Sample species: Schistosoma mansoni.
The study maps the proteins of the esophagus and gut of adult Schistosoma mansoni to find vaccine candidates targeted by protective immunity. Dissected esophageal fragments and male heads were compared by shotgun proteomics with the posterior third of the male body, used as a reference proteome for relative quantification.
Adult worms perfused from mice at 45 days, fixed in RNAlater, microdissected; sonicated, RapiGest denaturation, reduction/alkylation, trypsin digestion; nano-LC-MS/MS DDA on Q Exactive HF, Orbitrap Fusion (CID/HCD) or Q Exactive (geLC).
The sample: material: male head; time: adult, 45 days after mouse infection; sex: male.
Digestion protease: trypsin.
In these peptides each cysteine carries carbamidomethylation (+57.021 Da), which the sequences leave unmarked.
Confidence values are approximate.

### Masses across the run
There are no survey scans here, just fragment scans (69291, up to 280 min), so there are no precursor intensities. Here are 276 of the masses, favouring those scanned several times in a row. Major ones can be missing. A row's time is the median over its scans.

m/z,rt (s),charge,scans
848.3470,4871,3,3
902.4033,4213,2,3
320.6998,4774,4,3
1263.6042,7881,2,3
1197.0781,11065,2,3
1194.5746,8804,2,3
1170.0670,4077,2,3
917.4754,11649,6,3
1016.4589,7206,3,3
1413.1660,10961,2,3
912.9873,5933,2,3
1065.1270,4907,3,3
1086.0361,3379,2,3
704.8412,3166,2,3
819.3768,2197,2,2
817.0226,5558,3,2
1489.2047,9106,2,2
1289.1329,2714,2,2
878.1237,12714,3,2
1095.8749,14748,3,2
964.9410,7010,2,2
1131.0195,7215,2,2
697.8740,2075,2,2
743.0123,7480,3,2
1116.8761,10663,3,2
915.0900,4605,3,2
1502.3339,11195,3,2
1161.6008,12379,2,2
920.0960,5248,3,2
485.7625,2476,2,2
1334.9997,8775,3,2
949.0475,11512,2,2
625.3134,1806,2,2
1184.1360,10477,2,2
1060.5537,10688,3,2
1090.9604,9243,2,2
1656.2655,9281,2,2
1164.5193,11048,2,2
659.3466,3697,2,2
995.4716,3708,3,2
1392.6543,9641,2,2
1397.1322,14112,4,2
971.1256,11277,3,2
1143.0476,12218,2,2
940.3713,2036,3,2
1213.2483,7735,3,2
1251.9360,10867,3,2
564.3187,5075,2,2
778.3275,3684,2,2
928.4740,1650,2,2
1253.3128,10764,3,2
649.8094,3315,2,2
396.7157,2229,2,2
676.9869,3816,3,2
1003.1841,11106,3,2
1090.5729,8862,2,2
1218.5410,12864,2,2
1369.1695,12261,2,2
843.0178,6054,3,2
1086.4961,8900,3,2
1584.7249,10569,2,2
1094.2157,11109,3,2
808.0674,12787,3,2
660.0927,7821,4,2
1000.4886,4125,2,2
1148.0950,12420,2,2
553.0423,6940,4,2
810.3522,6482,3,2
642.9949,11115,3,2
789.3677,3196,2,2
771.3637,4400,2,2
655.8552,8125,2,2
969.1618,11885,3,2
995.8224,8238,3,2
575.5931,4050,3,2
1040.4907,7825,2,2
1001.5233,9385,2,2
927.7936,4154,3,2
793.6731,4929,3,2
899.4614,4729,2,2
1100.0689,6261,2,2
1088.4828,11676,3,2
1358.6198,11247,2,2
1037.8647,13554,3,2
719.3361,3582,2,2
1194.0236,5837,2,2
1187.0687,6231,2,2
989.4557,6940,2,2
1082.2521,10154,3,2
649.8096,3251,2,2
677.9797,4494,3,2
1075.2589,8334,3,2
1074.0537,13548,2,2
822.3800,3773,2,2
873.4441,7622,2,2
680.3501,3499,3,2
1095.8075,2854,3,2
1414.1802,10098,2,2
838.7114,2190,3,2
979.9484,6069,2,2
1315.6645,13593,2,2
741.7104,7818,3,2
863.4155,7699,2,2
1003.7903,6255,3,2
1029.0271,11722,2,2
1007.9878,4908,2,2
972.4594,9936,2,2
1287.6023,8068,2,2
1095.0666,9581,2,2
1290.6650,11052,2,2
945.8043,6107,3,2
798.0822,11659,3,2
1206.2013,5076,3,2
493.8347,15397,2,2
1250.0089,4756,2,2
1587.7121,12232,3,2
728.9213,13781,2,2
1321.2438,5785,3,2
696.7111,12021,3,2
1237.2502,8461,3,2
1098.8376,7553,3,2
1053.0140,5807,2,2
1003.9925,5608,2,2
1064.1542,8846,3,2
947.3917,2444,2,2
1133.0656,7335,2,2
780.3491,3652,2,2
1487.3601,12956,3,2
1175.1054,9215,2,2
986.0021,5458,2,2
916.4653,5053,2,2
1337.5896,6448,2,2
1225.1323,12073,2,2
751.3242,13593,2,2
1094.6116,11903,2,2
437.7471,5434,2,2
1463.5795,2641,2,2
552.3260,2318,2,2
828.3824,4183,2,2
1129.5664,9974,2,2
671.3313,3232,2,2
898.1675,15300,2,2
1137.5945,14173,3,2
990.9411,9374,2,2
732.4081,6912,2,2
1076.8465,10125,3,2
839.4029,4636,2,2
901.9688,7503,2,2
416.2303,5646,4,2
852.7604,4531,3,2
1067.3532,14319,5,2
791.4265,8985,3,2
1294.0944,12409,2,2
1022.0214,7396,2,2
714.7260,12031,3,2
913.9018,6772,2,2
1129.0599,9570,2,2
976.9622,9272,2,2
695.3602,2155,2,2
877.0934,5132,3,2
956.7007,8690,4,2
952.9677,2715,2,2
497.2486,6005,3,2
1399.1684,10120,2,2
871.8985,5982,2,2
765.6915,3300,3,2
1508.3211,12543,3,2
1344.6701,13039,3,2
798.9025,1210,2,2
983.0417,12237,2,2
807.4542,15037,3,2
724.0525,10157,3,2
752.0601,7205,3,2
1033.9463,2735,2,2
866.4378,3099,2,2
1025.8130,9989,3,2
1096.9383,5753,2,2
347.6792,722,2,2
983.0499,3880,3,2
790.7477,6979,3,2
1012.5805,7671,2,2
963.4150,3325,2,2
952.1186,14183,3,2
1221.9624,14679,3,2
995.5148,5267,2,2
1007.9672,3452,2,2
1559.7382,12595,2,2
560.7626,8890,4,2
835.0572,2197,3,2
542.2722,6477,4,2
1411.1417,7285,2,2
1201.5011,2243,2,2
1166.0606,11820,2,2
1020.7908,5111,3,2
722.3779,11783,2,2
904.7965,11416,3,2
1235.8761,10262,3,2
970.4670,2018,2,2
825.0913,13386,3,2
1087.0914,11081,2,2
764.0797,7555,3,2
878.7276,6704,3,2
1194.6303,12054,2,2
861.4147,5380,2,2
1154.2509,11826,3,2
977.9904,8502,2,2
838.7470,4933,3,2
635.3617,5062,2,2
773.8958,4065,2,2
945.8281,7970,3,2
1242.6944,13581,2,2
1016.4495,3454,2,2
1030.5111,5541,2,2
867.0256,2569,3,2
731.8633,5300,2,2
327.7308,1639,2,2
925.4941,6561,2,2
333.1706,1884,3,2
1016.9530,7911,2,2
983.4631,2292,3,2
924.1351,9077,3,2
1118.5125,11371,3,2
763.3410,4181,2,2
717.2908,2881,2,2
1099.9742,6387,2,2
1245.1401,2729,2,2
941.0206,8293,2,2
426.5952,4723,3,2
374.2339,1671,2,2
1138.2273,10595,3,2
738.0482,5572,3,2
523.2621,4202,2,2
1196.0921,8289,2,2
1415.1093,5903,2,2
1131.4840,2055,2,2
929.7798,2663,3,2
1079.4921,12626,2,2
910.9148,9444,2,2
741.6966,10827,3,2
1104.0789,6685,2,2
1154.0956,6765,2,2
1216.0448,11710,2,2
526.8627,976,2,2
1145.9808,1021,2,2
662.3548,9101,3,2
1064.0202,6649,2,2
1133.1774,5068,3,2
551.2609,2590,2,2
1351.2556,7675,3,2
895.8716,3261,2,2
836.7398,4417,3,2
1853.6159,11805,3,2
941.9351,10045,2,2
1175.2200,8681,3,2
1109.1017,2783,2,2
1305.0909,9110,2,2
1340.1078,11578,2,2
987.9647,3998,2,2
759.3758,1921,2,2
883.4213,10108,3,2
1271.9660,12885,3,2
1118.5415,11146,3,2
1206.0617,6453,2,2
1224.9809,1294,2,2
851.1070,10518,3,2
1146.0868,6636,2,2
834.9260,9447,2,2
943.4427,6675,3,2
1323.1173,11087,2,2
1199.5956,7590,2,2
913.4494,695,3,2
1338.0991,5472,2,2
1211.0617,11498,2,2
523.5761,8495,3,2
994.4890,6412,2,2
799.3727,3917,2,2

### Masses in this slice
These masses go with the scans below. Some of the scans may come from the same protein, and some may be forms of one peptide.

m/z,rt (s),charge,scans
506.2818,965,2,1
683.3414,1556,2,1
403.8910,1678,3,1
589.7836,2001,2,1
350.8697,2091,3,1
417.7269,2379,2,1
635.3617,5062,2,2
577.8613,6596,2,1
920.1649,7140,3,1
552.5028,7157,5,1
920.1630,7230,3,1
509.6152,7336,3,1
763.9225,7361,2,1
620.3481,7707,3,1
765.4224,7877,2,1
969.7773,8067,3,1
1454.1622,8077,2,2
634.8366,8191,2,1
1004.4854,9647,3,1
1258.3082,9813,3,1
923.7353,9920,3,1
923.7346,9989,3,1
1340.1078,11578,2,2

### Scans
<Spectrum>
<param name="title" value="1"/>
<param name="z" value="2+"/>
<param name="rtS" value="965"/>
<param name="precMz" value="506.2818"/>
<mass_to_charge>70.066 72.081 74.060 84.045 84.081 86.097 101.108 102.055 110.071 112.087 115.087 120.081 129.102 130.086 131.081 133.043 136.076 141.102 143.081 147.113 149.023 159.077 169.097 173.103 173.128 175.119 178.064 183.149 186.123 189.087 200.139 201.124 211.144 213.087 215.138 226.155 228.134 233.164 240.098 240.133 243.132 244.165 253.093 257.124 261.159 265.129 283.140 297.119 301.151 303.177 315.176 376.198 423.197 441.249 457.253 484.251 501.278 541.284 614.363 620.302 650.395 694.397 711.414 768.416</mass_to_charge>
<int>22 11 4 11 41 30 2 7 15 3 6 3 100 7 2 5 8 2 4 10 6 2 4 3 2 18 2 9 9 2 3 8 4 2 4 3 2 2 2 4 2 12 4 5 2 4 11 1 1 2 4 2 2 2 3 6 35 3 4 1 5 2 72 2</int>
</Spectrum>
Proposed peptide: N(+0.98)GKPLPAASR (confidence 65%); something else (confidence 35%)
Source protein: Kettin/titin-related protein (A0A5K4F288), if the peptide is right
What each peak is:
m/z 711.414: y7
m/z 84.081: imm. K-NH3
m/z 501.278: y5
m/z 86.097: imm. L/I
m/z 70.066: imm. P
m/z 175.119: y1
m/z 283.140: b3-H2O
m/z 484.251: y5-NH3
m/z 614.363: y6
m/z 240.133: int PAA
m/z 315.176: y3-H2O
m/z 112.087: imm. R-NH3
m/z 101.108: imm. K
m/z 301.151: b3

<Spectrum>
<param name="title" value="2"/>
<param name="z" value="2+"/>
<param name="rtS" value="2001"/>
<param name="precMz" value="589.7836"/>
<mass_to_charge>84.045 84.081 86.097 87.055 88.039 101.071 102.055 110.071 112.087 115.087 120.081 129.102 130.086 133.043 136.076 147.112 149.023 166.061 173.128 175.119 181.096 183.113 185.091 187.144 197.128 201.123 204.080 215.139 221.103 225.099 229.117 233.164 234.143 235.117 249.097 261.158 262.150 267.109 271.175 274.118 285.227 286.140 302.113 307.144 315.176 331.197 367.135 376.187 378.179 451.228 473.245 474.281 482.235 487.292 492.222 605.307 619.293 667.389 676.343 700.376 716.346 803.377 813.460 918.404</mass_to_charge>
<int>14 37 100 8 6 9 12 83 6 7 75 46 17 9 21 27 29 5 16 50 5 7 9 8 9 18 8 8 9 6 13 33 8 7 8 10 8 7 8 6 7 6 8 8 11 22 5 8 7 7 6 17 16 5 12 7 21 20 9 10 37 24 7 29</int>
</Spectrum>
Proposed peptide: FLDSPHSGYR (confidence 99%)
Source protein: Putative p53 regulated pa26 nuclear protein sestrin (A0A3Q0KPB5)
What each peak is:
m/z 86.097: imm. L/I
m/z 110.071: imm. H
m/z 120.081: imm. F
m/z 175.119: y1
m/z 716.346: y6
m/z 233.164: a2
m/z 918.404: y8
m/z 803.377: y7
m/z 136.076: imm. Y
m/z 619.293: y5
m/z 201.123: int LD-CO
m/z 482.235: y4
m/z 229.117: int LD
m/z 261.158: b2
m/z 185.091: int SP
m/z 376.187: b3
m/z 235.117: int PH
m/z 378.179: y3-NH3
m/z 225.099: int HS
m/z 112.087: imm. R-NH3
m/z 88.039: imm. D

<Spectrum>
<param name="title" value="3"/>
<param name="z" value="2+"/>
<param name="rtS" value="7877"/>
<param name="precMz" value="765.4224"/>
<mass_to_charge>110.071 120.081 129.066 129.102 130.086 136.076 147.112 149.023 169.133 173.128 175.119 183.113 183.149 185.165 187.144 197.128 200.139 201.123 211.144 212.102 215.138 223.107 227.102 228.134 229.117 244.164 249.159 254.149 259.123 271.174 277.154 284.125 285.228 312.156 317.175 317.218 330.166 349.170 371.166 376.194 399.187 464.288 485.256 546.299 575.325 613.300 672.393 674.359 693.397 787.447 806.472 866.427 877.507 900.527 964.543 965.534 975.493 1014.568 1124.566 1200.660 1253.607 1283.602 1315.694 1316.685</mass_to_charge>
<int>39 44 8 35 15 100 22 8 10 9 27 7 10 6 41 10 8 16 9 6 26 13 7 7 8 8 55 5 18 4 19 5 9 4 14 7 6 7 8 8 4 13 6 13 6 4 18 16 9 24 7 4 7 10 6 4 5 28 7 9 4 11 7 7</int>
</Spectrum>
Proposed peptide: TLDSVNLLQGLSNR (confidence 90%)
Source protein: Putative p53 regulated pa26 nuclear protein sestrin (A0A3Q0KPB5)
What each peak is:
m/z 187.144: a2
m/z 1014.568: y9
m/z 175.119: y1
m/z 215.138: b2
m/z 787.447: y7
m/z 674.359: y6
m/z 546.299: y5
m/z 197.128: b2-H2O
m/z 900.527: y8
m/z 1200.660: y11
m/z 376.194: y3
m/z 1315.694: y12
m/z 330.166: b3
m/z 399.187: b4-H2O
m/z 312.156: b3-H2O
Another precursor seems to contribute: YLECSALTQFGLK [z=2] - y1 147.112, b2 277.154, y3 317.218, y4 464.288, y6 693.397, y7 806.472, y8 877.507, y9 964.543

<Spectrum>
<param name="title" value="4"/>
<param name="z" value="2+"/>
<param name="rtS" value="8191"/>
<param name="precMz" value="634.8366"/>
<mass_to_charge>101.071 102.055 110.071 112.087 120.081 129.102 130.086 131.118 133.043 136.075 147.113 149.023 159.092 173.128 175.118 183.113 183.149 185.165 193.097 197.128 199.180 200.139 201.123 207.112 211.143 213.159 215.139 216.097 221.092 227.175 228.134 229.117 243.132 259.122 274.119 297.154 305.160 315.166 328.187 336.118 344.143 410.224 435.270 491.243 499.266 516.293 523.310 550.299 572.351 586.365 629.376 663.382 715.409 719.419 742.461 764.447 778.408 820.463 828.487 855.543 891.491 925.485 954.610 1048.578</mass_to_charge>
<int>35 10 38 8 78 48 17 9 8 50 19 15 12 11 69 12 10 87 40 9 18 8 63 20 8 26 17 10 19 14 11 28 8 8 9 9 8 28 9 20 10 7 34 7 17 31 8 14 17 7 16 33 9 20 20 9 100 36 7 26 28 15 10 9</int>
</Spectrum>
Proposed peptide: GYDITFGLINR (confidence 99%)
Source protein: Putative fatty-acid amide hydrolase (A0A3Q0KS85)
What each peak is:
m/z 120.081: imm. F
m/z 175.118: y1
m/z 136.075: imm. Y
m/z 193.097: a2
m/z 820.463: y7
m/z 719.419: y6
m/z 336.118: b3
m/z 221.092: b2
m/z 572.351: y5
m/z 1048.578: y9
m/z 112.087: imm. R-NH3

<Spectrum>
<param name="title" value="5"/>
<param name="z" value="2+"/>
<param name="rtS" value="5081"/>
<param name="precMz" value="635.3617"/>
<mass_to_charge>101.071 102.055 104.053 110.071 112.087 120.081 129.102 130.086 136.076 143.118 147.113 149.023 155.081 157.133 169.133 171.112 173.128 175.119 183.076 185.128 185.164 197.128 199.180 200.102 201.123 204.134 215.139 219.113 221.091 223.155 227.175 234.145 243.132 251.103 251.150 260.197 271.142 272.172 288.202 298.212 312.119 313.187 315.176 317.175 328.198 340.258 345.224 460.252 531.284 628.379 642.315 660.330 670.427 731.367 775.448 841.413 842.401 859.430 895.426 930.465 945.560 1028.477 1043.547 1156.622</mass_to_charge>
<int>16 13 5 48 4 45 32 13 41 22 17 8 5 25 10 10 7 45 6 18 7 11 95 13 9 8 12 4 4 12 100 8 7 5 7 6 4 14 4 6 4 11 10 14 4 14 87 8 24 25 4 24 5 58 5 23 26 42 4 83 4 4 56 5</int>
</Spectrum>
Proposed peptide: ILLAQAEADGIR (confidence 99%)
Source protein: Putative flotillin-2 (A0A3Q0KEA0)
What each peak is:
m/z 227.175: b2
m/z 199.180: a2
m/z 345.224: y3
m/z 930.465: y9
m/z 731.367: y7
m/z 1043.547: y10
m/z 175.119: y1
m/z 859.430: y8
m/z 842.401: y8-NH3
m/z 157.133: int LA-CO
m/z 531.284: y5
m/z 660.330: y6
m/z 841.413: y8-H2O
m/z 143.118: int GI-CO
m/z 185.128: int LA
m/z 101.071: imm. Q
m/z 340.258: b3
m/z 200.102: int AQ
m/z 102.055: imm. E
m/z 313.187: int LAQ
m/z 171.112: int GI
m/z 460.252: y4
m/z 298.212: int LLA
m/z 1156.622: y11
m/z 112.087: imm. R-NH3
m/z 271.142: int AQA
m/z 288.202: y2
m/z 642.315: y6-H2O
m/z 328.198: y3-NH3

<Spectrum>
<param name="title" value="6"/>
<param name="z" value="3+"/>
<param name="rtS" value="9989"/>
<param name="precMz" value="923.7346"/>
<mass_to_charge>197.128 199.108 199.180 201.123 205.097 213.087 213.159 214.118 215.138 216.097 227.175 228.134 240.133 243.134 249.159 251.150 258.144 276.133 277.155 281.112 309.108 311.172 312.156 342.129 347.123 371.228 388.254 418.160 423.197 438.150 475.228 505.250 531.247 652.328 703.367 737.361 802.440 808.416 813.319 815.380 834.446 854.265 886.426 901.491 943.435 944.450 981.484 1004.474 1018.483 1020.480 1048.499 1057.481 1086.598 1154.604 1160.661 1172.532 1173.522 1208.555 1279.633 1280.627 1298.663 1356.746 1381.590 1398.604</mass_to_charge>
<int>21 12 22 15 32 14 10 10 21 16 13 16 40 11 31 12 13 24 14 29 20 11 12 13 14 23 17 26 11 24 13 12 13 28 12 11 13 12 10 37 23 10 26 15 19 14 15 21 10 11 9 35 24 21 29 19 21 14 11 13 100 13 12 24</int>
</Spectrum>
Proposed peptide: GFAMLDIHYCYPEDNGAYFCVAR (confidence 99%)
Source protein: Kettin/titin-related protein (A0A5K4F288)
What each peak is:
m/z 815.380: y6
m/z 1057.481: y9
m/z 205.097: b2
m/z 652.328: y5
m/z 886.426: y7
m/z 276.133: b3
m/z 1398.604: y12
m/z 1173.522: y19-NH3(2+)
m/z 1172.532: y10
m/z 943.435: y8
m/z 342.129: int PED
m/z 505.250: y4
m/z 1381.590: y12-NH3
m/z 1048.499: b9

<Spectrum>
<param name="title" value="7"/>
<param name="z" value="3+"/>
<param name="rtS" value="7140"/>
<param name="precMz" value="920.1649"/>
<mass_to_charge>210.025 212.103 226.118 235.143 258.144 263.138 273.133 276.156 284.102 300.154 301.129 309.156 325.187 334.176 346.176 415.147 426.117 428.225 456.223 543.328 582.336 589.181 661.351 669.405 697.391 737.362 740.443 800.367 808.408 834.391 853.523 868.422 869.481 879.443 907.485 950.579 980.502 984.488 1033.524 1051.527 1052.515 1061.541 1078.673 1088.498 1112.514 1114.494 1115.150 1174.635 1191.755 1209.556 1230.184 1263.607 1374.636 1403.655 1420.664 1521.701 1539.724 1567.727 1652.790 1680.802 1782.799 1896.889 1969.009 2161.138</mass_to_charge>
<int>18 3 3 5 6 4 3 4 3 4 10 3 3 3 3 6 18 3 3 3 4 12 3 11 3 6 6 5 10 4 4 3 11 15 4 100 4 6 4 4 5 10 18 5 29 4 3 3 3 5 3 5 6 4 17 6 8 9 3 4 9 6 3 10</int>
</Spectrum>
Proposed peptide: YHDDIRPTNPPNFLKPLAPQVGLR (confidence 90%)
Source protein: Kettin/titin-related protein (A0A5K4F288)
What each peak is:
m/z 950.579: y9
m/z 1112.514: b9
m/z 1078.673: y10
m/z 1420.664: b12
m/z 669.405: y6
m/z 301.129: b2
m/z 1567.727: b13
m/z 1539.724: a13
m/z 740.443: y7
m/z 800.367: b6
m/z 1209.556: b10
m/z 1680.802: b14
m/z 853.523: y8
m/z 456.223: int PPNF
m/z 309.156: int NPP
m/z 212.103: int NP
m/z 226.118: int PQ
m/z 325.187: int PQV
m/z 1191.755: y11
m/z 273.133: a2

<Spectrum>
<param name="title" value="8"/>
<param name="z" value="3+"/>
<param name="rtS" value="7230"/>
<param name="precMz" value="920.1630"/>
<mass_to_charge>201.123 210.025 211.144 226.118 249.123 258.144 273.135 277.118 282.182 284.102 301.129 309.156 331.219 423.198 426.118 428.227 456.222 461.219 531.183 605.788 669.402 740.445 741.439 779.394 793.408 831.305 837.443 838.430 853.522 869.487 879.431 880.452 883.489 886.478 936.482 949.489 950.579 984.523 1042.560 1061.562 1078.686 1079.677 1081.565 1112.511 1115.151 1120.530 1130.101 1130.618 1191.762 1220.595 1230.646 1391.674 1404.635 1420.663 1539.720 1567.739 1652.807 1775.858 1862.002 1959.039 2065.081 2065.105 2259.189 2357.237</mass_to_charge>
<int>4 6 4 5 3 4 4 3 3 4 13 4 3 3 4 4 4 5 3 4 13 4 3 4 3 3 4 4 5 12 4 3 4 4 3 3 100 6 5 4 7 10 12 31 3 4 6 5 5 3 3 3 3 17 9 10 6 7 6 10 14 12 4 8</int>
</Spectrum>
The same precursor as scan 7, but 2 min later. The peaks in common include that scan's b12, b13, y6, y7, y8, y9, y10 and y11.
Proposed peptide: YHDDIRPTNPPNFLKPLAPQVGLR (confidence 90%)
Source protein: Kettin/titin-related protein (A0A5K4F288)
What each peak is:
m/z 950.579: y9
m/z 1112.511: b9
m/z 1420.663: b12
m/z 669.402: y6
m/z 301.129: b2
m/z 1567.739: b13
m/z 1078.686: y10
m/z 853.522: y8
m/z 226.118: int PQ
m/z 1191.762: y11
m/z 740.445: y7
m/z 273.135: a2
m/z 456.222: int PPNF
m/z 309.156: int NPP
m/z 211.144: int PL
m/z 423.198: int NPPN
m/z 531.183: b4
m/z 282.182: int PLA

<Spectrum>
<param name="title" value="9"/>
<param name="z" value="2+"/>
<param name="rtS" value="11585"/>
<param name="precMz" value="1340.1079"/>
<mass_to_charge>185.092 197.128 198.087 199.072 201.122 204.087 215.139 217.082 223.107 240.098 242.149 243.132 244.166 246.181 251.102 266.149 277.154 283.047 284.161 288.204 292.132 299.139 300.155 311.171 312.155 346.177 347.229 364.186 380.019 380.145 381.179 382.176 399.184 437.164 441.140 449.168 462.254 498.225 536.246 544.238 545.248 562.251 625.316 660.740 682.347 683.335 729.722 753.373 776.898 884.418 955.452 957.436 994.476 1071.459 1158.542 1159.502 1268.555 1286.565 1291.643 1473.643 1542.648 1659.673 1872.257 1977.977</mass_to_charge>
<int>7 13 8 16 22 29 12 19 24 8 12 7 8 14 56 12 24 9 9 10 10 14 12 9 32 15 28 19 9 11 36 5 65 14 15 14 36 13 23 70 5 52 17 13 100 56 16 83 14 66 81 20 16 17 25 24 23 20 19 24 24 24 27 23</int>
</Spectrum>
Proposed peptide: ESISYLQSLDAWESDAMAGYDTVK (confidence 90%)
Source protein: Kettin/titin-related protein (A0A5K4F288)
What each peak is:
m/z 682.347: y6
m/z 753.373: y7
m/z 955.452: y9
m/z 884.418: y8
m/z 399.184: b4-H2O
m/z 251.102: int SY
m/z 562.251: b5-H2O
m/z 462.254: y4
m/z 312.155: b3-H2O
m/z 347.229: y3
m/z 277.154: int YL
m/z 223.107: int SY-CO
m/z 1268.555: y12-H2O
m/z 201.122: int SI
m/z 1286.565: y12
m/z 217.082: b2
m/z 364.186: int ISY
m/z 625.316: y5
m/z 199.072: b2-H2O
m/z 346.177: int ISY-H2O
m/z 246.181: y2
m/z 437.164: int GYDT
m/z 300.155: int LDA
m/z 242.149: int LQ
m/z 380.145: int YDT

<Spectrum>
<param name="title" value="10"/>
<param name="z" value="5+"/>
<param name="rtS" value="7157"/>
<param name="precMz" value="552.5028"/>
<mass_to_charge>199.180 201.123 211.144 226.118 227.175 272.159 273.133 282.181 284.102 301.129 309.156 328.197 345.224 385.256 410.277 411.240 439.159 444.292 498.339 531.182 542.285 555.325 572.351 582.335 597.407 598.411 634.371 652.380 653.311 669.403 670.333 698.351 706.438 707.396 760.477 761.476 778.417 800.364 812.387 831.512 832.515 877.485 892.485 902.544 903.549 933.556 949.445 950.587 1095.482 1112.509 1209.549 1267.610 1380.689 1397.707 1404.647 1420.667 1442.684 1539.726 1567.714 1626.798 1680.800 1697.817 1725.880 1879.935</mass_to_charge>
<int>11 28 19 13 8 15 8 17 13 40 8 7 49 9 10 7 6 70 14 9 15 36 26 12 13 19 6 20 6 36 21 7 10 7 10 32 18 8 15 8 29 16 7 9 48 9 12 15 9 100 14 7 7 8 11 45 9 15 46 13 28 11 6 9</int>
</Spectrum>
The same neutral mass as scan 7, in a different charge state and at about the same time. The peaks in common include scan 7's b2, b6, b9, b10, b12, b13, b14 and y6.
Proposed peptide: YHDDIRPTNPPNFLKPLAPQVGLR (confidence 99%)
Source protein: Kettin/titin-related protein (A0A5K4F288)
What each peak is:
m/z 1112.509: b9
m/z 444.292: y4
m/z 345.224: y3
m/z 1567.714: b13
m/z 1420.667: b12
m/z 301.129: b2
m/z 669.403: y6
m/z 555.325: y5-NH3
m/z 1680.800: b14
m/z 572.351: y5
m/z 652.380: y6-NH3
m/z 211.144: int PL
m/z 282.181: int PLA
m/z 1539.726: a13
m/z 1209.549: b10
m/z 226.118: int PQ
m/z 410.277: int KPLA
m/z 933.556: y9-NH3
m/z 531.182: b4
m/z 1095.482: b9-NH3
m/z 273.133: a2
m/z 800.364: b6
m/z 309.156: int NPP
m/z 328.197: y3-NH3
Another precursor seems to contribute: SLAAYVLPIR [z=2] - b2 201.123, b3 272.159, y3 385.256, y4 498.339, y5 597.407, y7 831.512, y8 902.544

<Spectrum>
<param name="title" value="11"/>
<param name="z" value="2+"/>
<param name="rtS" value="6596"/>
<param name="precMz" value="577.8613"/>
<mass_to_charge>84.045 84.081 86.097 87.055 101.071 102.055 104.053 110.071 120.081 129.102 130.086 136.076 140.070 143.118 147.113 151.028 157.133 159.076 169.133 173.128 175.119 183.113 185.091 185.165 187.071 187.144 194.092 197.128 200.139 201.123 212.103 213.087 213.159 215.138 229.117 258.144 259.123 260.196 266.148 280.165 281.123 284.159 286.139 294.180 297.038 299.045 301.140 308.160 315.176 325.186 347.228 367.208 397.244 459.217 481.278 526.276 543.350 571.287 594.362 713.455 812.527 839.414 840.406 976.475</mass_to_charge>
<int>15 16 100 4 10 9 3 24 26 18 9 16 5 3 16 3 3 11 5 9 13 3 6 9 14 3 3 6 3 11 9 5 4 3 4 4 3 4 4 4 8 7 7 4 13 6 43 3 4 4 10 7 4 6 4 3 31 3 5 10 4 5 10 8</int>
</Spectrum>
Proposed peptide: QTLVGIPVSLK (confidence 99%)
Source protein: Putative fatty-acid amide hydrolase (A0A3Q0KS85)
What each peak is:
m/z 86.097: imm. L/I
m/z 543.350: y5
m/z 129.102: y1-H2O
m/z 147.113: y1
m/z 84.081: imm. K-NH3
m/z 84.045: imm. Q-NH3
m/z 347.228: y3
m/z 101.071: a1
m/z 713.455: y7
m/z 212.103: b2-H2O
m/z 130.086: y1-NH3
m/z 284.159: int PVS
m/z 213.087: b2-NH3
m/z 594.362: b6-H2O
m/z 397.244: int IPVS
m/z 812.527: y8
m/z 325.186: b3-H2O
m/z 481.278: b5-H2O
m/z 266.148: int PVS-H2O
m/z 260.196: y2

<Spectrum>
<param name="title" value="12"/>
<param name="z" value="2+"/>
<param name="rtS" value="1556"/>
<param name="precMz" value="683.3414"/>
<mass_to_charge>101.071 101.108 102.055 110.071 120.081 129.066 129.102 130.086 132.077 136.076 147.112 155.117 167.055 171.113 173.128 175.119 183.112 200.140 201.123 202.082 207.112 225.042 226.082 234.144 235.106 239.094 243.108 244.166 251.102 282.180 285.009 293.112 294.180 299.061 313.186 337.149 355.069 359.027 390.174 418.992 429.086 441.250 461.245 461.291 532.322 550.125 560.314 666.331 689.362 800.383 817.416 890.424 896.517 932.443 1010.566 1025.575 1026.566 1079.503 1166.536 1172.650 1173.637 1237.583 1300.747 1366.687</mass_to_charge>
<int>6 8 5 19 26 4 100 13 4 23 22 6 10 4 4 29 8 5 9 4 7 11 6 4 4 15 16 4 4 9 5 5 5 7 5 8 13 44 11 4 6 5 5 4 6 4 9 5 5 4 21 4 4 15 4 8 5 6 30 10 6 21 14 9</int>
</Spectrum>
Proposed peptide: KASFDQEVNTAR (confidence 99%)
Source protein: Putative flotillin-2 (A0A3Q0KEA0)
What each peak is:
m/z 1166.536: y10
m/z 175.119: y1
m/z 120.081: imm. F
m/z 817.416: y7
m/z 1237.583: y11
m/z 932.443: y8
m/z 560.314: y5
m/z 183.112: b2-NH3
m/z 101.108: a1
m/z 1079.503: y9
m/z 101.071: imm. Q
m/z 689.362: y6
m/z 102.055: imm. E
m/z 461.245: y4
m/z 200.140: b2
m/z 800.383: y7-NH3

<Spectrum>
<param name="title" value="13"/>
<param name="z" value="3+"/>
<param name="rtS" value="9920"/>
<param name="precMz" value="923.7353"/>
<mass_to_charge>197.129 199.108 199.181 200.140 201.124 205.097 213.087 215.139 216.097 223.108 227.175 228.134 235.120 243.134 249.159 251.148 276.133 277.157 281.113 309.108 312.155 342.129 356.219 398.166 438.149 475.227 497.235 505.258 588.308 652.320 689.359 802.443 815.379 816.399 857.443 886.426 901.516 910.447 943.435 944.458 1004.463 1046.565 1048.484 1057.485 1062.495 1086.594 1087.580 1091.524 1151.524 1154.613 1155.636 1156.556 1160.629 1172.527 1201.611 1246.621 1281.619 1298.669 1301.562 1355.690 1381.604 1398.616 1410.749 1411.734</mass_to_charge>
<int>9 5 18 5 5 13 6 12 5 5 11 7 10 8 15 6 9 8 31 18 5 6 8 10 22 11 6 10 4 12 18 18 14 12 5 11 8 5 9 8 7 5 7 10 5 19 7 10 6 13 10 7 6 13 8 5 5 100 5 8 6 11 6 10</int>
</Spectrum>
Same precursor as scan 6. Recurring here: that scan's y4, y5, y6, y7, y8, y9, y10 and y12.
Proposed peptide: GFAMLDIHYCYPEDNGAYFCVAR (confidence 99%)
Source protein: Kettin/titin-related protein (A0A5K4F288)
What each peak is:
m/z 815.379: y6
m/z 1172.527: y10
m/z 205.097: b2
m/z 652.320: y5
m/z 1398.616: y12
m/z 886.426: y7
m/z 1057.485: y9
m/z 505.258: y4
m/z 943.435: y8
m/z 276.133: b3
m/z 1048.484: b9
m/z 1381.604: y12-NH3
m/z 1301.562: y11

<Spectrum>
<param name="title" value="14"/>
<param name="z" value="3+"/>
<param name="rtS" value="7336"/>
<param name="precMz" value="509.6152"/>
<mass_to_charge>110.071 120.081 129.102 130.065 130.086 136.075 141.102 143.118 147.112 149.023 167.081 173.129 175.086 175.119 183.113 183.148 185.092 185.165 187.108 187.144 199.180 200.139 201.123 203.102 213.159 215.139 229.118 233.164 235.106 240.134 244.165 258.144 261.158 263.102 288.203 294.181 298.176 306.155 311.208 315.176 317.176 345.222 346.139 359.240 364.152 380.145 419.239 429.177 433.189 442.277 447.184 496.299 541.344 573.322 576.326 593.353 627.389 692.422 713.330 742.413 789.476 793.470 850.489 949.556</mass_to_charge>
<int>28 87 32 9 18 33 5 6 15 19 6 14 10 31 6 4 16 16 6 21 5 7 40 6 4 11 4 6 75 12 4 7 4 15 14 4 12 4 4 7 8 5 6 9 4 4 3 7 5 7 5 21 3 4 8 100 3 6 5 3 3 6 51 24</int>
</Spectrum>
Proposed peptide: DFTTLVGTVPHAIR (confidence 99%)
Source protein: Putative flotillin-2 (A0A3Q0KEA0)
What each peak is:
m/z 593.353: y5
m/z 120.081: imm. F
m/z 235.106: a2
m/z 850.489: y8
m/z 201.123: int TV
m/z 175.119: y1
m/z 110.071: imm. H
m/z 949.556: y9
m/z 187.144: int TL-CO
m/z 496.299: y4
m/z 185.092: int TT-H2O
m/z 185.165: int LV-CO
m/z 263.102: b2
m/z 173.129: int TV-CO
m/z 288.203: y2
m/z 298.176: int TVP
m/z 240.134: int VGT-H2O
m/z 215.139: int TL
m/z 359.240: y3
m/z 576.326: y5-NH3
m/z 258.144: int VGT
m/z 692.422: y6
m/z 203.102: int TT
m/z 346.139: b3-H2O
m/z 793.470: y7
m/z 183.113: int TV-H2O
m/z 447.184: b4-H2O
m/z 306.155: int PHA
m/z 213.159: int LV
m/z 364.152: b3
m/z 419.239: int PHAI

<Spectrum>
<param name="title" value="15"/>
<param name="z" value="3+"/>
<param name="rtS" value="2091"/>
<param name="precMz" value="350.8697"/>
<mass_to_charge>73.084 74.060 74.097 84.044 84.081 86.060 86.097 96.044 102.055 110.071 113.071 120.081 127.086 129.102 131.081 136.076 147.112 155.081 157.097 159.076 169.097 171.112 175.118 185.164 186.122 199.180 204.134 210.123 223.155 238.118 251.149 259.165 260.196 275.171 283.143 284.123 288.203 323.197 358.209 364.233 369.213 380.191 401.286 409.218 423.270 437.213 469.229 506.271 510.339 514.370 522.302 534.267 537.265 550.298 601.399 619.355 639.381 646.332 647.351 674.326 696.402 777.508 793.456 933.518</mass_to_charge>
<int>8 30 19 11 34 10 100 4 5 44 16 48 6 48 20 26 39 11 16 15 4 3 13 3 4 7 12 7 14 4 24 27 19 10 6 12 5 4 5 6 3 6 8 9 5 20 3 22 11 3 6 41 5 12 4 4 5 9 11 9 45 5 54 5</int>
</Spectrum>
Proposed peptide: VGTPGELHIK (confidence 99%)
Source protein: Kettin/titin-related protein (A0A5K4F288)
What each peak is:
m/z 86.097: imm. L/I
m/z 793.456: y7
m/z 129.102: a2
m/z 696.402: y6
m/z 110.071: imm. H
m/z 534.267: int PGELH
m/z 147.112: y1
m/z 84.081: imm. K-NH3
m/z 74.060: y1(2+)
m/z 251.149: int LH
m/z 437.213: int GELH
m/z 131.081: int GT-CO
m/z 260.196: y2
m/z 157.097: b2
m/z 159.076: int GT
m/z 223.155: int LH-CO
m/z 284.123: int PGE
m/z 647.351: int PGELHI
m/z 84.044: imm. E-H2O
m/z 155.081: int PG
m/z 510.339: y4
m/z 364.233: int LHI
m/z 380.191: int ELH
m/z 127.086: int PG-CO
m/z 639.381: y5
m/z 933.518: y9-H2O
m/z 102.055: imm. E

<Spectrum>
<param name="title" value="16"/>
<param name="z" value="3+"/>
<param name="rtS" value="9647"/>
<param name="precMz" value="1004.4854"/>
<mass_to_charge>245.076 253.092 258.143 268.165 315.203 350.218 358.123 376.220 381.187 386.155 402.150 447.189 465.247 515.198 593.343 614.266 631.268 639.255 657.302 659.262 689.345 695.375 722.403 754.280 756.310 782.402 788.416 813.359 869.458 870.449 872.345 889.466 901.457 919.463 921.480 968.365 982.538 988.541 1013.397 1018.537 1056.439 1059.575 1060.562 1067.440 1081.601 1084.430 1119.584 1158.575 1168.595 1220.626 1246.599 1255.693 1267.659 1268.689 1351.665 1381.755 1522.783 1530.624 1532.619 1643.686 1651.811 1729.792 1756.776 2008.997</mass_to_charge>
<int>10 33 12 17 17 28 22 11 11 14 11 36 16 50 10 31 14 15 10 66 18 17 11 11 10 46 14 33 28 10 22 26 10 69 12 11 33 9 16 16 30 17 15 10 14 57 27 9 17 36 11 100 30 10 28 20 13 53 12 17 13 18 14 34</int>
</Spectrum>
Proposed peptide: RDEEEPPCAPSFDILPVAVTVTEGSPAK (confidence 90%)
Source protein: Kettin/titin-related protein (A0A5K4F288)
What each peak is:
m/z 1255.693: y13
m/z 659.262: b5
m/z 1084.430: b9
m/z 1530.624: b13
m/z 447.189: int PSFD
m/z 813.359: b14-H2O(2+)
m/z 1056.439: a9
m/z 1119.584: y22-H2O(2+)
m/z 889.466: y9
m/z 689.345: y7
m/z 1168.595: y23-NH3(2+)
m/z 1643.686: b14
m/z 1059.575: y11
m/z 315.203: y3
m/z 268.165: int PVA
m/z 1013.397: b8
m/z 631.268: a5
m/z 1756.776: b15
m/z 788.416: y8
m/z 756.310: b6
m/z 988.541: y10

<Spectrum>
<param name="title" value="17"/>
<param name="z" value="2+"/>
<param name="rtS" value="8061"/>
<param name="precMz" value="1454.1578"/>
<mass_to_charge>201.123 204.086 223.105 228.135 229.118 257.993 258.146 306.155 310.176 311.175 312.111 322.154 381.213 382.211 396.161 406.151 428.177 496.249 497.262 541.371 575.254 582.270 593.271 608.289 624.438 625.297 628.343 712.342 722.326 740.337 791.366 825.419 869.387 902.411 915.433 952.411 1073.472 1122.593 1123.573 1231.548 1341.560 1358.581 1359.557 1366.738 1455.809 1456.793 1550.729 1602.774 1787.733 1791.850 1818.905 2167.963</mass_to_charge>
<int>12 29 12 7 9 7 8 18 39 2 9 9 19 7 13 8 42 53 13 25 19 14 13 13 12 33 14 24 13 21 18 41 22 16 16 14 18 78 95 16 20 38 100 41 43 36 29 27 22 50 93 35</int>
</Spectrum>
Proposed peptide: ESAPAHFETCVEPTNDPSLTVEWYK (confidence 90%)
Source protein: Kettin/titin-related protein (A0A5K4F288)
What each peak is:
m/z 1122.593: y9
m/z 496.249: y3
m/z 428.177: int PTND
m/z 825.419: y6
m/z 310.176: y2
m/z 1358.581: b12
m/z 2167.963: y18
m/z 625.297: y4
m/z 712.342: a7
m/z 869.387: b8
m/z 740.337: b7
m/z 575.254: b6-H2O
m/z 306.155: int PAH
m/z 952.411: b9-H2O
m/z 582.270: int PAHFE
m/z 722.326: b7-H2O
m/z 593.271: b6

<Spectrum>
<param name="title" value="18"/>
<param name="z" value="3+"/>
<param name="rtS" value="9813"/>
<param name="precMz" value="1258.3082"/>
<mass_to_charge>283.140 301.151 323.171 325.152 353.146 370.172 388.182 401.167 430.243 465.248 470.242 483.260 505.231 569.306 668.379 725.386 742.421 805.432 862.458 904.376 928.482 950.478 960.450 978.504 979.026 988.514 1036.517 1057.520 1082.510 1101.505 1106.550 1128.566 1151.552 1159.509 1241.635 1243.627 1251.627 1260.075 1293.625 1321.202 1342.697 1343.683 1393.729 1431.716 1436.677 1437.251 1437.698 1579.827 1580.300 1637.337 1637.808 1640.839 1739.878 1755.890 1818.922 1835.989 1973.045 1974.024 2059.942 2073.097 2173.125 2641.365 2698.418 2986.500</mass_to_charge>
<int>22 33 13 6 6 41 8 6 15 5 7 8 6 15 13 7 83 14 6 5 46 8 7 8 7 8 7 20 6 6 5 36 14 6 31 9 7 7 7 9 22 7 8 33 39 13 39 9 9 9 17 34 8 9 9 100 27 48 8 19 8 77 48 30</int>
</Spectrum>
Proposed peptide: NSVSIDGIDSSGPPQFVVHPVGQLTIAEGEPANITAR (confidence 90%)
Source protein: Kettin/titin-related protein (A0A5K4F288)
What each peak is:
m/z 742.421: y7
m/z 2641.365: y25
m/z 2698.418: y26
m/z 1974.024: y19
m/z 928.482: y9
m/z 370.172: b4-H2O
m/z 1436.677: b15-H2O
m/z 1128.566: y11
m/z 1640.839: y16
m/z 301.151: b3
m/z 1241.635: y12
m/z 1342.697: y13
m/z 283.140: b3-H2O
m/z 1057.520: y10
m/z 2073.097: y20
m/z 569.306: int PPQFV
m/z 323.171: int PPQ
m/z 1321.202: y25(2+)
m/z 1755.890: b35-NH3(2+)
m/z 388.182: b4
m/z 483.260: b5-H2O
m/z 978.504: y19-H2O(2+)
m/z 725.386: y7-NH3
m/z 960.450: b19-NH3(2+)
m/z 979.026: y19-NH3(2+)
m/z 401.167: int DGID

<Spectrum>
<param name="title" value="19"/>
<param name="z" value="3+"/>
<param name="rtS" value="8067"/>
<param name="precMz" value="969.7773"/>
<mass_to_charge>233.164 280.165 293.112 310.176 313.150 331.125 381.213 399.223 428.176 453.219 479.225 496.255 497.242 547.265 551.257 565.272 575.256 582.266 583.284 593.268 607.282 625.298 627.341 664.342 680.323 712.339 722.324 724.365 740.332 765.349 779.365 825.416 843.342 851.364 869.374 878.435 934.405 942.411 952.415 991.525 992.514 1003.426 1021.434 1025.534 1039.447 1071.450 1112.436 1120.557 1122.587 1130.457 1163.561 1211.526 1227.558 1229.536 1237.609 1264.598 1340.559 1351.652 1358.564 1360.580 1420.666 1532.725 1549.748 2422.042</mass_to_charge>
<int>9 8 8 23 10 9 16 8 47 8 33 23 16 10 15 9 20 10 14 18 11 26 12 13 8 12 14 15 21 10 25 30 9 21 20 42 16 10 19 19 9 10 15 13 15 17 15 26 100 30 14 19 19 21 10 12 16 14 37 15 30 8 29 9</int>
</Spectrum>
The same neutral mass as scan 17, in a different charge state and at about the same time. The peaks in common include scan 17's b7, b8, b12, y2, y3, y4, y6 and y9.
Proposed peptide: ESAPAHFETCVEPTNDPSLTVEWYK (confidence 99%)
Source protein: Kettin/titin-related protein (A0A5K4F288)
What each peak is:
m/z 1122.587: y9
m/z 428.176: int PTND
m/z 1358.564: b12
m/z 479.225: y3-NH3
m/z 825.416: y6
m/z 1130.457: b10
m/z 1549.748: y13
m/z 625.298: y4
m/z 310.176: y2
m/z 496.255: y3
m/z 851.364: b8-H2O
m/z 1229.536: b11
m/z 740.332: b7
m/z 869.374: b8
m/z 575.256: b6-H2O
m/z 952.415: b9-H2O
m/z 1211.526: b11-H2O
m/z 593.268: b6
m/z 1340.559: b12-H2O
m/z 724.365: y5
m/z 1112.436: b10-H2O
m/z 1351.652: y11
m/z 722.324: b7-H2O
m/z 1025.534: y8
m/z 712.339: a7
m/z 607.282: y4-H2O
m/z 313.150: y4(2+)
m/z 582.266: int PAHFE
m/z 1237.609: y10
m/z 331.125: int TND
m/z 565.272: a6
m/z 399.223: int PSLT
m/z 1532.725: y13-NH3

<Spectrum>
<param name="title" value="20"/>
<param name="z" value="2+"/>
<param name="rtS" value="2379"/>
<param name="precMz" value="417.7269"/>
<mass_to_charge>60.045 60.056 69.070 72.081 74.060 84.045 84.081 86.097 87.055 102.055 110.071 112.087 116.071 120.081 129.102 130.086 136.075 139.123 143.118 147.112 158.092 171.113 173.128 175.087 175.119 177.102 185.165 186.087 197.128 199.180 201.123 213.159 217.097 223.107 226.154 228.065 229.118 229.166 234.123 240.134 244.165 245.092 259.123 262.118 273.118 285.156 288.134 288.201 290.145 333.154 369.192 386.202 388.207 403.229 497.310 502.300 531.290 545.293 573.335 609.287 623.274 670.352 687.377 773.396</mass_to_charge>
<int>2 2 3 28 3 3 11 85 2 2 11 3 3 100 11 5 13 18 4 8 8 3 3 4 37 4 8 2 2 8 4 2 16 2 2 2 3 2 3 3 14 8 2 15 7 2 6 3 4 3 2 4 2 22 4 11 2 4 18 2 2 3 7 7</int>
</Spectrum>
Proposed peptide: FNAVLDR (confidence 99%)
Source protein: Kettin/titin-related protein (A0A5K4F288)
What each peak is:
m/z 120.081: imm. F
m/z 86.097: imm. L/I
m/z 175.119: y1
m/z 72.081: imm. V
m/z 403.229: y3
m/z 573.335: y5
m/z 262.118: b2
m/z 502.300: y4
m/z 185.165: int VL-CO
m/z 245.092: b2-NH3
m/z 158.092: y1-NH3
m/z 687.377: y6
m/z 273.118: y2-NH3
m/z 386.202: y3-NH3
m/z 143.118: int AV-CO
m/z 290.145: y2
m/z 201.123: int LD-CO
m/z 171.113: int AV
m/z 670.352: y6-NH3
m/z 229.118: int LD
m/z 112.087: imm. R-NH3
m/z 234.123: a2
m/z 333.154: b3
m/z 186.087: int NA
m/z 87.055: imm. N
m/z 285.156: int NAV
m/z 213.159: int VL

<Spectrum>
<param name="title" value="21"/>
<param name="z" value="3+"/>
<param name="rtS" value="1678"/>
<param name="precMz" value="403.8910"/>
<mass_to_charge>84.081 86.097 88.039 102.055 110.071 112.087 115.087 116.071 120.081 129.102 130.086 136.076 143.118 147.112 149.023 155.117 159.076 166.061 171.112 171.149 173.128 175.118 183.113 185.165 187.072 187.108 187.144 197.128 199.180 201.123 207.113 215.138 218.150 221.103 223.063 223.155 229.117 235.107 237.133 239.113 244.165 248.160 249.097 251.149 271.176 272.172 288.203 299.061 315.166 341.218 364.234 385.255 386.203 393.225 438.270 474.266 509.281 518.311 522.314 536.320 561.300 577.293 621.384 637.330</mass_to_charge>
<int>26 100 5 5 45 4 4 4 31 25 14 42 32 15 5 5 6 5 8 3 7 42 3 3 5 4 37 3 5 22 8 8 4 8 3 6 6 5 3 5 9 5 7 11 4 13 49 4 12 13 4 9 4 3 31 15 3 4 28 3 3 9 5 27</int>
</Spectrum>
Proposed peptide: ILHTAPSSDIR (confidence 99%)
Source protein: Putative p53 regulated pa26 nuclear protein sestrin (A0A3Q0KPB5)
What each peak is:
m/z 86.097: imm. L/I
m/z 288.203: y2
m/z 110.071: imm. H
m/z 175.118: y1
m/z 577.293: y5
m/z 88.039: imm. D
m/z 199.180: a2
m/z 112.087: imm. R-NH3
m/z 364.234: b3
m/z 518.311: b5-H2O
m/z 386.203: y3-NH3
m/z 271.176: y2-NH3
m/z 536.320: b5

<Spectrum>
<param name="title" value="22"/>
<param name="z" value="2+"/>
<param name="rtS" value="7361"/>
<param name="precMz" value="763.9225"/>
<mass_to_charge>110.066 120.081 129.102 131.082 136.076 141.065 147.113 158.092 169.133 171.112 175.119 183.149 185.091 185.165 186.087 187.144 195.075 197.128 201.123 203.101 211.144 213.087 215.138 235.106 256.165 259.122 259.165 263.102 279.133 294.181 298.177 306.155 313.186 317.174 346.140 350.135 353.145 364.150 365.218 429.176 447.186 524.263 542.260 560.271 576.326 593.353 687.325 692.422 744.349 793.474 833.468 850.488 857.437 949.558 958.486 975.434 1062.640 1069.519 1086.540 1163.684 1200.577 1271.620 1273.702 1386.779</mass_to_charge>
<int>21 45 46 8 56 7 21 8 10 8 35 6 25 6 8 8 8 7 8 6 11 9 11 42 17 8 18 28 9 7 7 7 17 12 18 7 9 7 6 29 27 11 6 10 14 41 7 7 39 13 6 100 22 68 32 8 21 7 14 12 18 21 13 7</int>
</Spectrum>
Same neutral mass as scan 14, at another charge and at about the same time. Recurring here: that scan's b2, b3, y1, y5, y6, y7, y8 and y9.
Proposed peptide: DFTTLVGTVPHAIR (confidence 99%)
Source protein: Putative flotillin-2 (A0A3Q0KEA0)
What each peak is:
m/z 850.488: y8
m/z 949.558: y9
m/z 120.081: imm. F
m/z 235.106: a2
m/z 593.353: y5
m/z 175.119: y1
m/z 263.102: b2
m/z 447.186: b4-H2O
m/z 185.091: int TT-H2O
m/z 1062.640: y10
m/z 346.140: b3-H2O
m/z 576.326: y5-NH3
m/z 793.474: y7
m/z 1163.684: y11
m/z 215.138: int TL
m/z 169.133: int VP-CO
m/z 560.271: b5-H2O
m/z 187.144: int TL-CO
m/z 201.123: int TV
m/z 158.092: y1-NH3
m/z 692.422: y6
m/z 197.128: int VP
m/z 306.155: int PHA
m/z 364.150: b3
m/z 298.177: int TVP
m/z 203.101: int TT
m/z 833.468: y8-NH3

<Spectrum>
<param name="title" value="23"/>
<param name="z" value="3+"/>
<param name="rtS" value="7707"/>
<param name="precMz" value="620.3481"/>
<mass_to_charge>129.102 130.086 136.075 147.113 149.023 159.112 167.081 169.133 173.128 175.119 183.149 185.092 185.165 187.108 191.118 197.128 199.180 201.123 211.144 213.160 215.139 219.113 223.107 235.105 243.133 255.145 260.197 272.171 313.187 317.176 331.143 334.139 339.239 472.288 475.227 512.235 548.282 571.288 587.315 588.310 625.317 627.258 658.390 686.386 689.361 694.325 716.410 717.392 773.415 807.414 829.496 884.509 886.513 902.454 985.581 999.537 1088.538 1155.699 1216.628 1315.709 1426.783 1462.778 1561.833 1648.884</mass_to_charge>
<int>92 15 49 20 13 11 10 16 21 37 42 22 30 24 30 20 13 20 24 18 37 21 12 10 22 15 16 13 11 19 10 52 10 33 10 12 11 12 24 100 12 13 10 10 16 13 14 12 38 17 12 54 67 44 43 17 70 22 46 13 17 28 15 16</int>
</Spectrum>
Proposed peptide: IPSVFCGLVGLKPTTNR (confidence 99%)
Source protein: Putative fatty-acid amide hydrolase (A0A3Q0KS85)
What each peak is:
m/z 588.310: y5
m/z 886.513: y8
m/z 985.581: y9
m/z 183.149: a2
m/z 175.119: y1
m/z 1462.778: y13
m/z 211.144: b2
m/z 1155.699: y11
m/z 1648.884: y15
m/z 1561.833: y14
m/z 716.410: y6
m/z 1315.709: y12
m/z 571.288: y5-NH3
m/z 829.496: y7
m/z 331.143: int CGL
m/z 339.239: int LKP

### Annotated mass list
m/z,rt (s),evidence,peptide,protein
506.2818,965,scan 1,N(+0.98)GKPLPAASR (uncertain),"Kettin/titin-related protein (A0A5K4F288), if the peptide is right"
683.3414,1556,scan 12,KASFDQEVNTAR,Putative flotillin-2 (A0A3Q0KEA0)
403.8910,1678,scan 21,ILHTAPSSDIR,Putative p53 regulated pa26 nuclear protein sestrin (A0A3Q0KPB5)
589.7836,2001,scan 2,FLDSPHSGYR,Putative p53 regulated pa26 nuclear protein sestrin (A0A3Q0KPB5)
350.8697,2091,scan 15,VGTPGELHIK,Kettin/titin-related protein (A0A5K4F288)
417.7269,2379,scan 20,FNAVLDR,Kettin/titin-related protein (A0A5K4F288)
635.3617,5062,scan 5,ILLAQAEADGIR,Putative flotillin-2 (A0A3Q0KEA0)
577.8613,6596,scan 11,QTLVGIPVSLK,Putative fatty-acid amide hydrolase (A0A3Q0KS85)
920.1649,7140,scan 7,YHDDIRPTNPPNFLKPLAPQVGLR,Kettin/titin-related protein (A0A5K4F288)
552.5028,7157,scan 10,YHDDIRPTNPPNFLKPLAPQVGLR,Kettin/titin-related protein (A0A5K4F288)
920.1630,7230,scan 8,YHDDIRPTNPPNFLKPLAPQVGLR,Kettin/titin-related protein (A0A5K4F288)
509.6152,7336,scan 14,DFTTLVGTVPHAIR,Putative flotillin-2 (A0A3Q0KEA0)
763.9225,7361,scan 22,DFTTLVGTVPHAIR,Putative flotillin-2 (A0A3Q0KEA0)
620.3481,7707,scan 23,IPSVFCGLVGLKPTTNR,Putative fatty-acid amide hydrolase (A0A3Q0KS85)
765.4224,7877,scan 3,TLDSVNLLQGLSNR,Putative p53 regulated pa26 nuclear protein sestrin (A0A3Q0KPB5)
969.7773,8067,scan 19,ESAPAHFETCVEPTNDPSLTVEWYK,Kettin/titin-related protein (A0A5K4F288)
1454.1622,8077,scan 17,ESAPAHFETCVEPTNDPSLTVEWYK,Kettin/titin-related protein (A0A5K4F288)
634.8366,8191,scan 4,GYDITFGLINR,Putative fatty-acid amide hydrolase (A0A3Q0KS85)
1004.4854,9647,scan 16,RDEEEPPCAPSFDILPVAVTVTEGSPAK,Kettin/titin-related protein (A0A5K4F288)
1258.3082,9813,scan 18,NSVSIDGIDSSGPPQFVVHPVGQLTIAEGEPANITAR,Kettin/titin-related protein (A0A5K4F288)
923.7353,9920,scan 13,GFAMLDIHYCYPEDNGAYFCVAR,Kettin/titin-related protein (A0A5K4F288)
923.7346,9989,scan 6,GFAMLDIHYCYPEDNGAYFCVAR,Kettin/titin-related protein (A0A5K4F288)
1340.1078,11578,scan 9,ESISYLQSLDAWESDAMAGYDTVK,Kettin/titin-related protein (A0A5K4F288)

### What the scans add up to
- Scans 2, 3 and 21: 3 peptides of Putative p53 regulated pa26 nuclear protein sestrin (A0A3Q0KPB5). These scans cover residues 16-29, 91-101 and 458-467 of its 623 residues.
- Scans 4, 11 and 23: 3 peptides of Putative fatty-acid amide hydrolase (A0A3Q0KS85). These scans cover residues 152-162, 169-179 and 264-280 of its 608 residues.
- Scans 5, 12, 14 and 22: 3 peptides of Putative flotillin-2 (A0A3Q0KEA0). These scans cover residues 223-234, 309-320 and 403-416 of its 441 residues.
- Scans 6, 7, 8, 9, 10, 13, 15, 16, 17, 18, 19 and 20: 8 peptides of Kettin/titin-related protein (A0A5K4F288). These scans cover residues 402-438, 547-595, 606-635, 665-716 and 763-772 of its 1064 residues. Scan 1 may belong here too.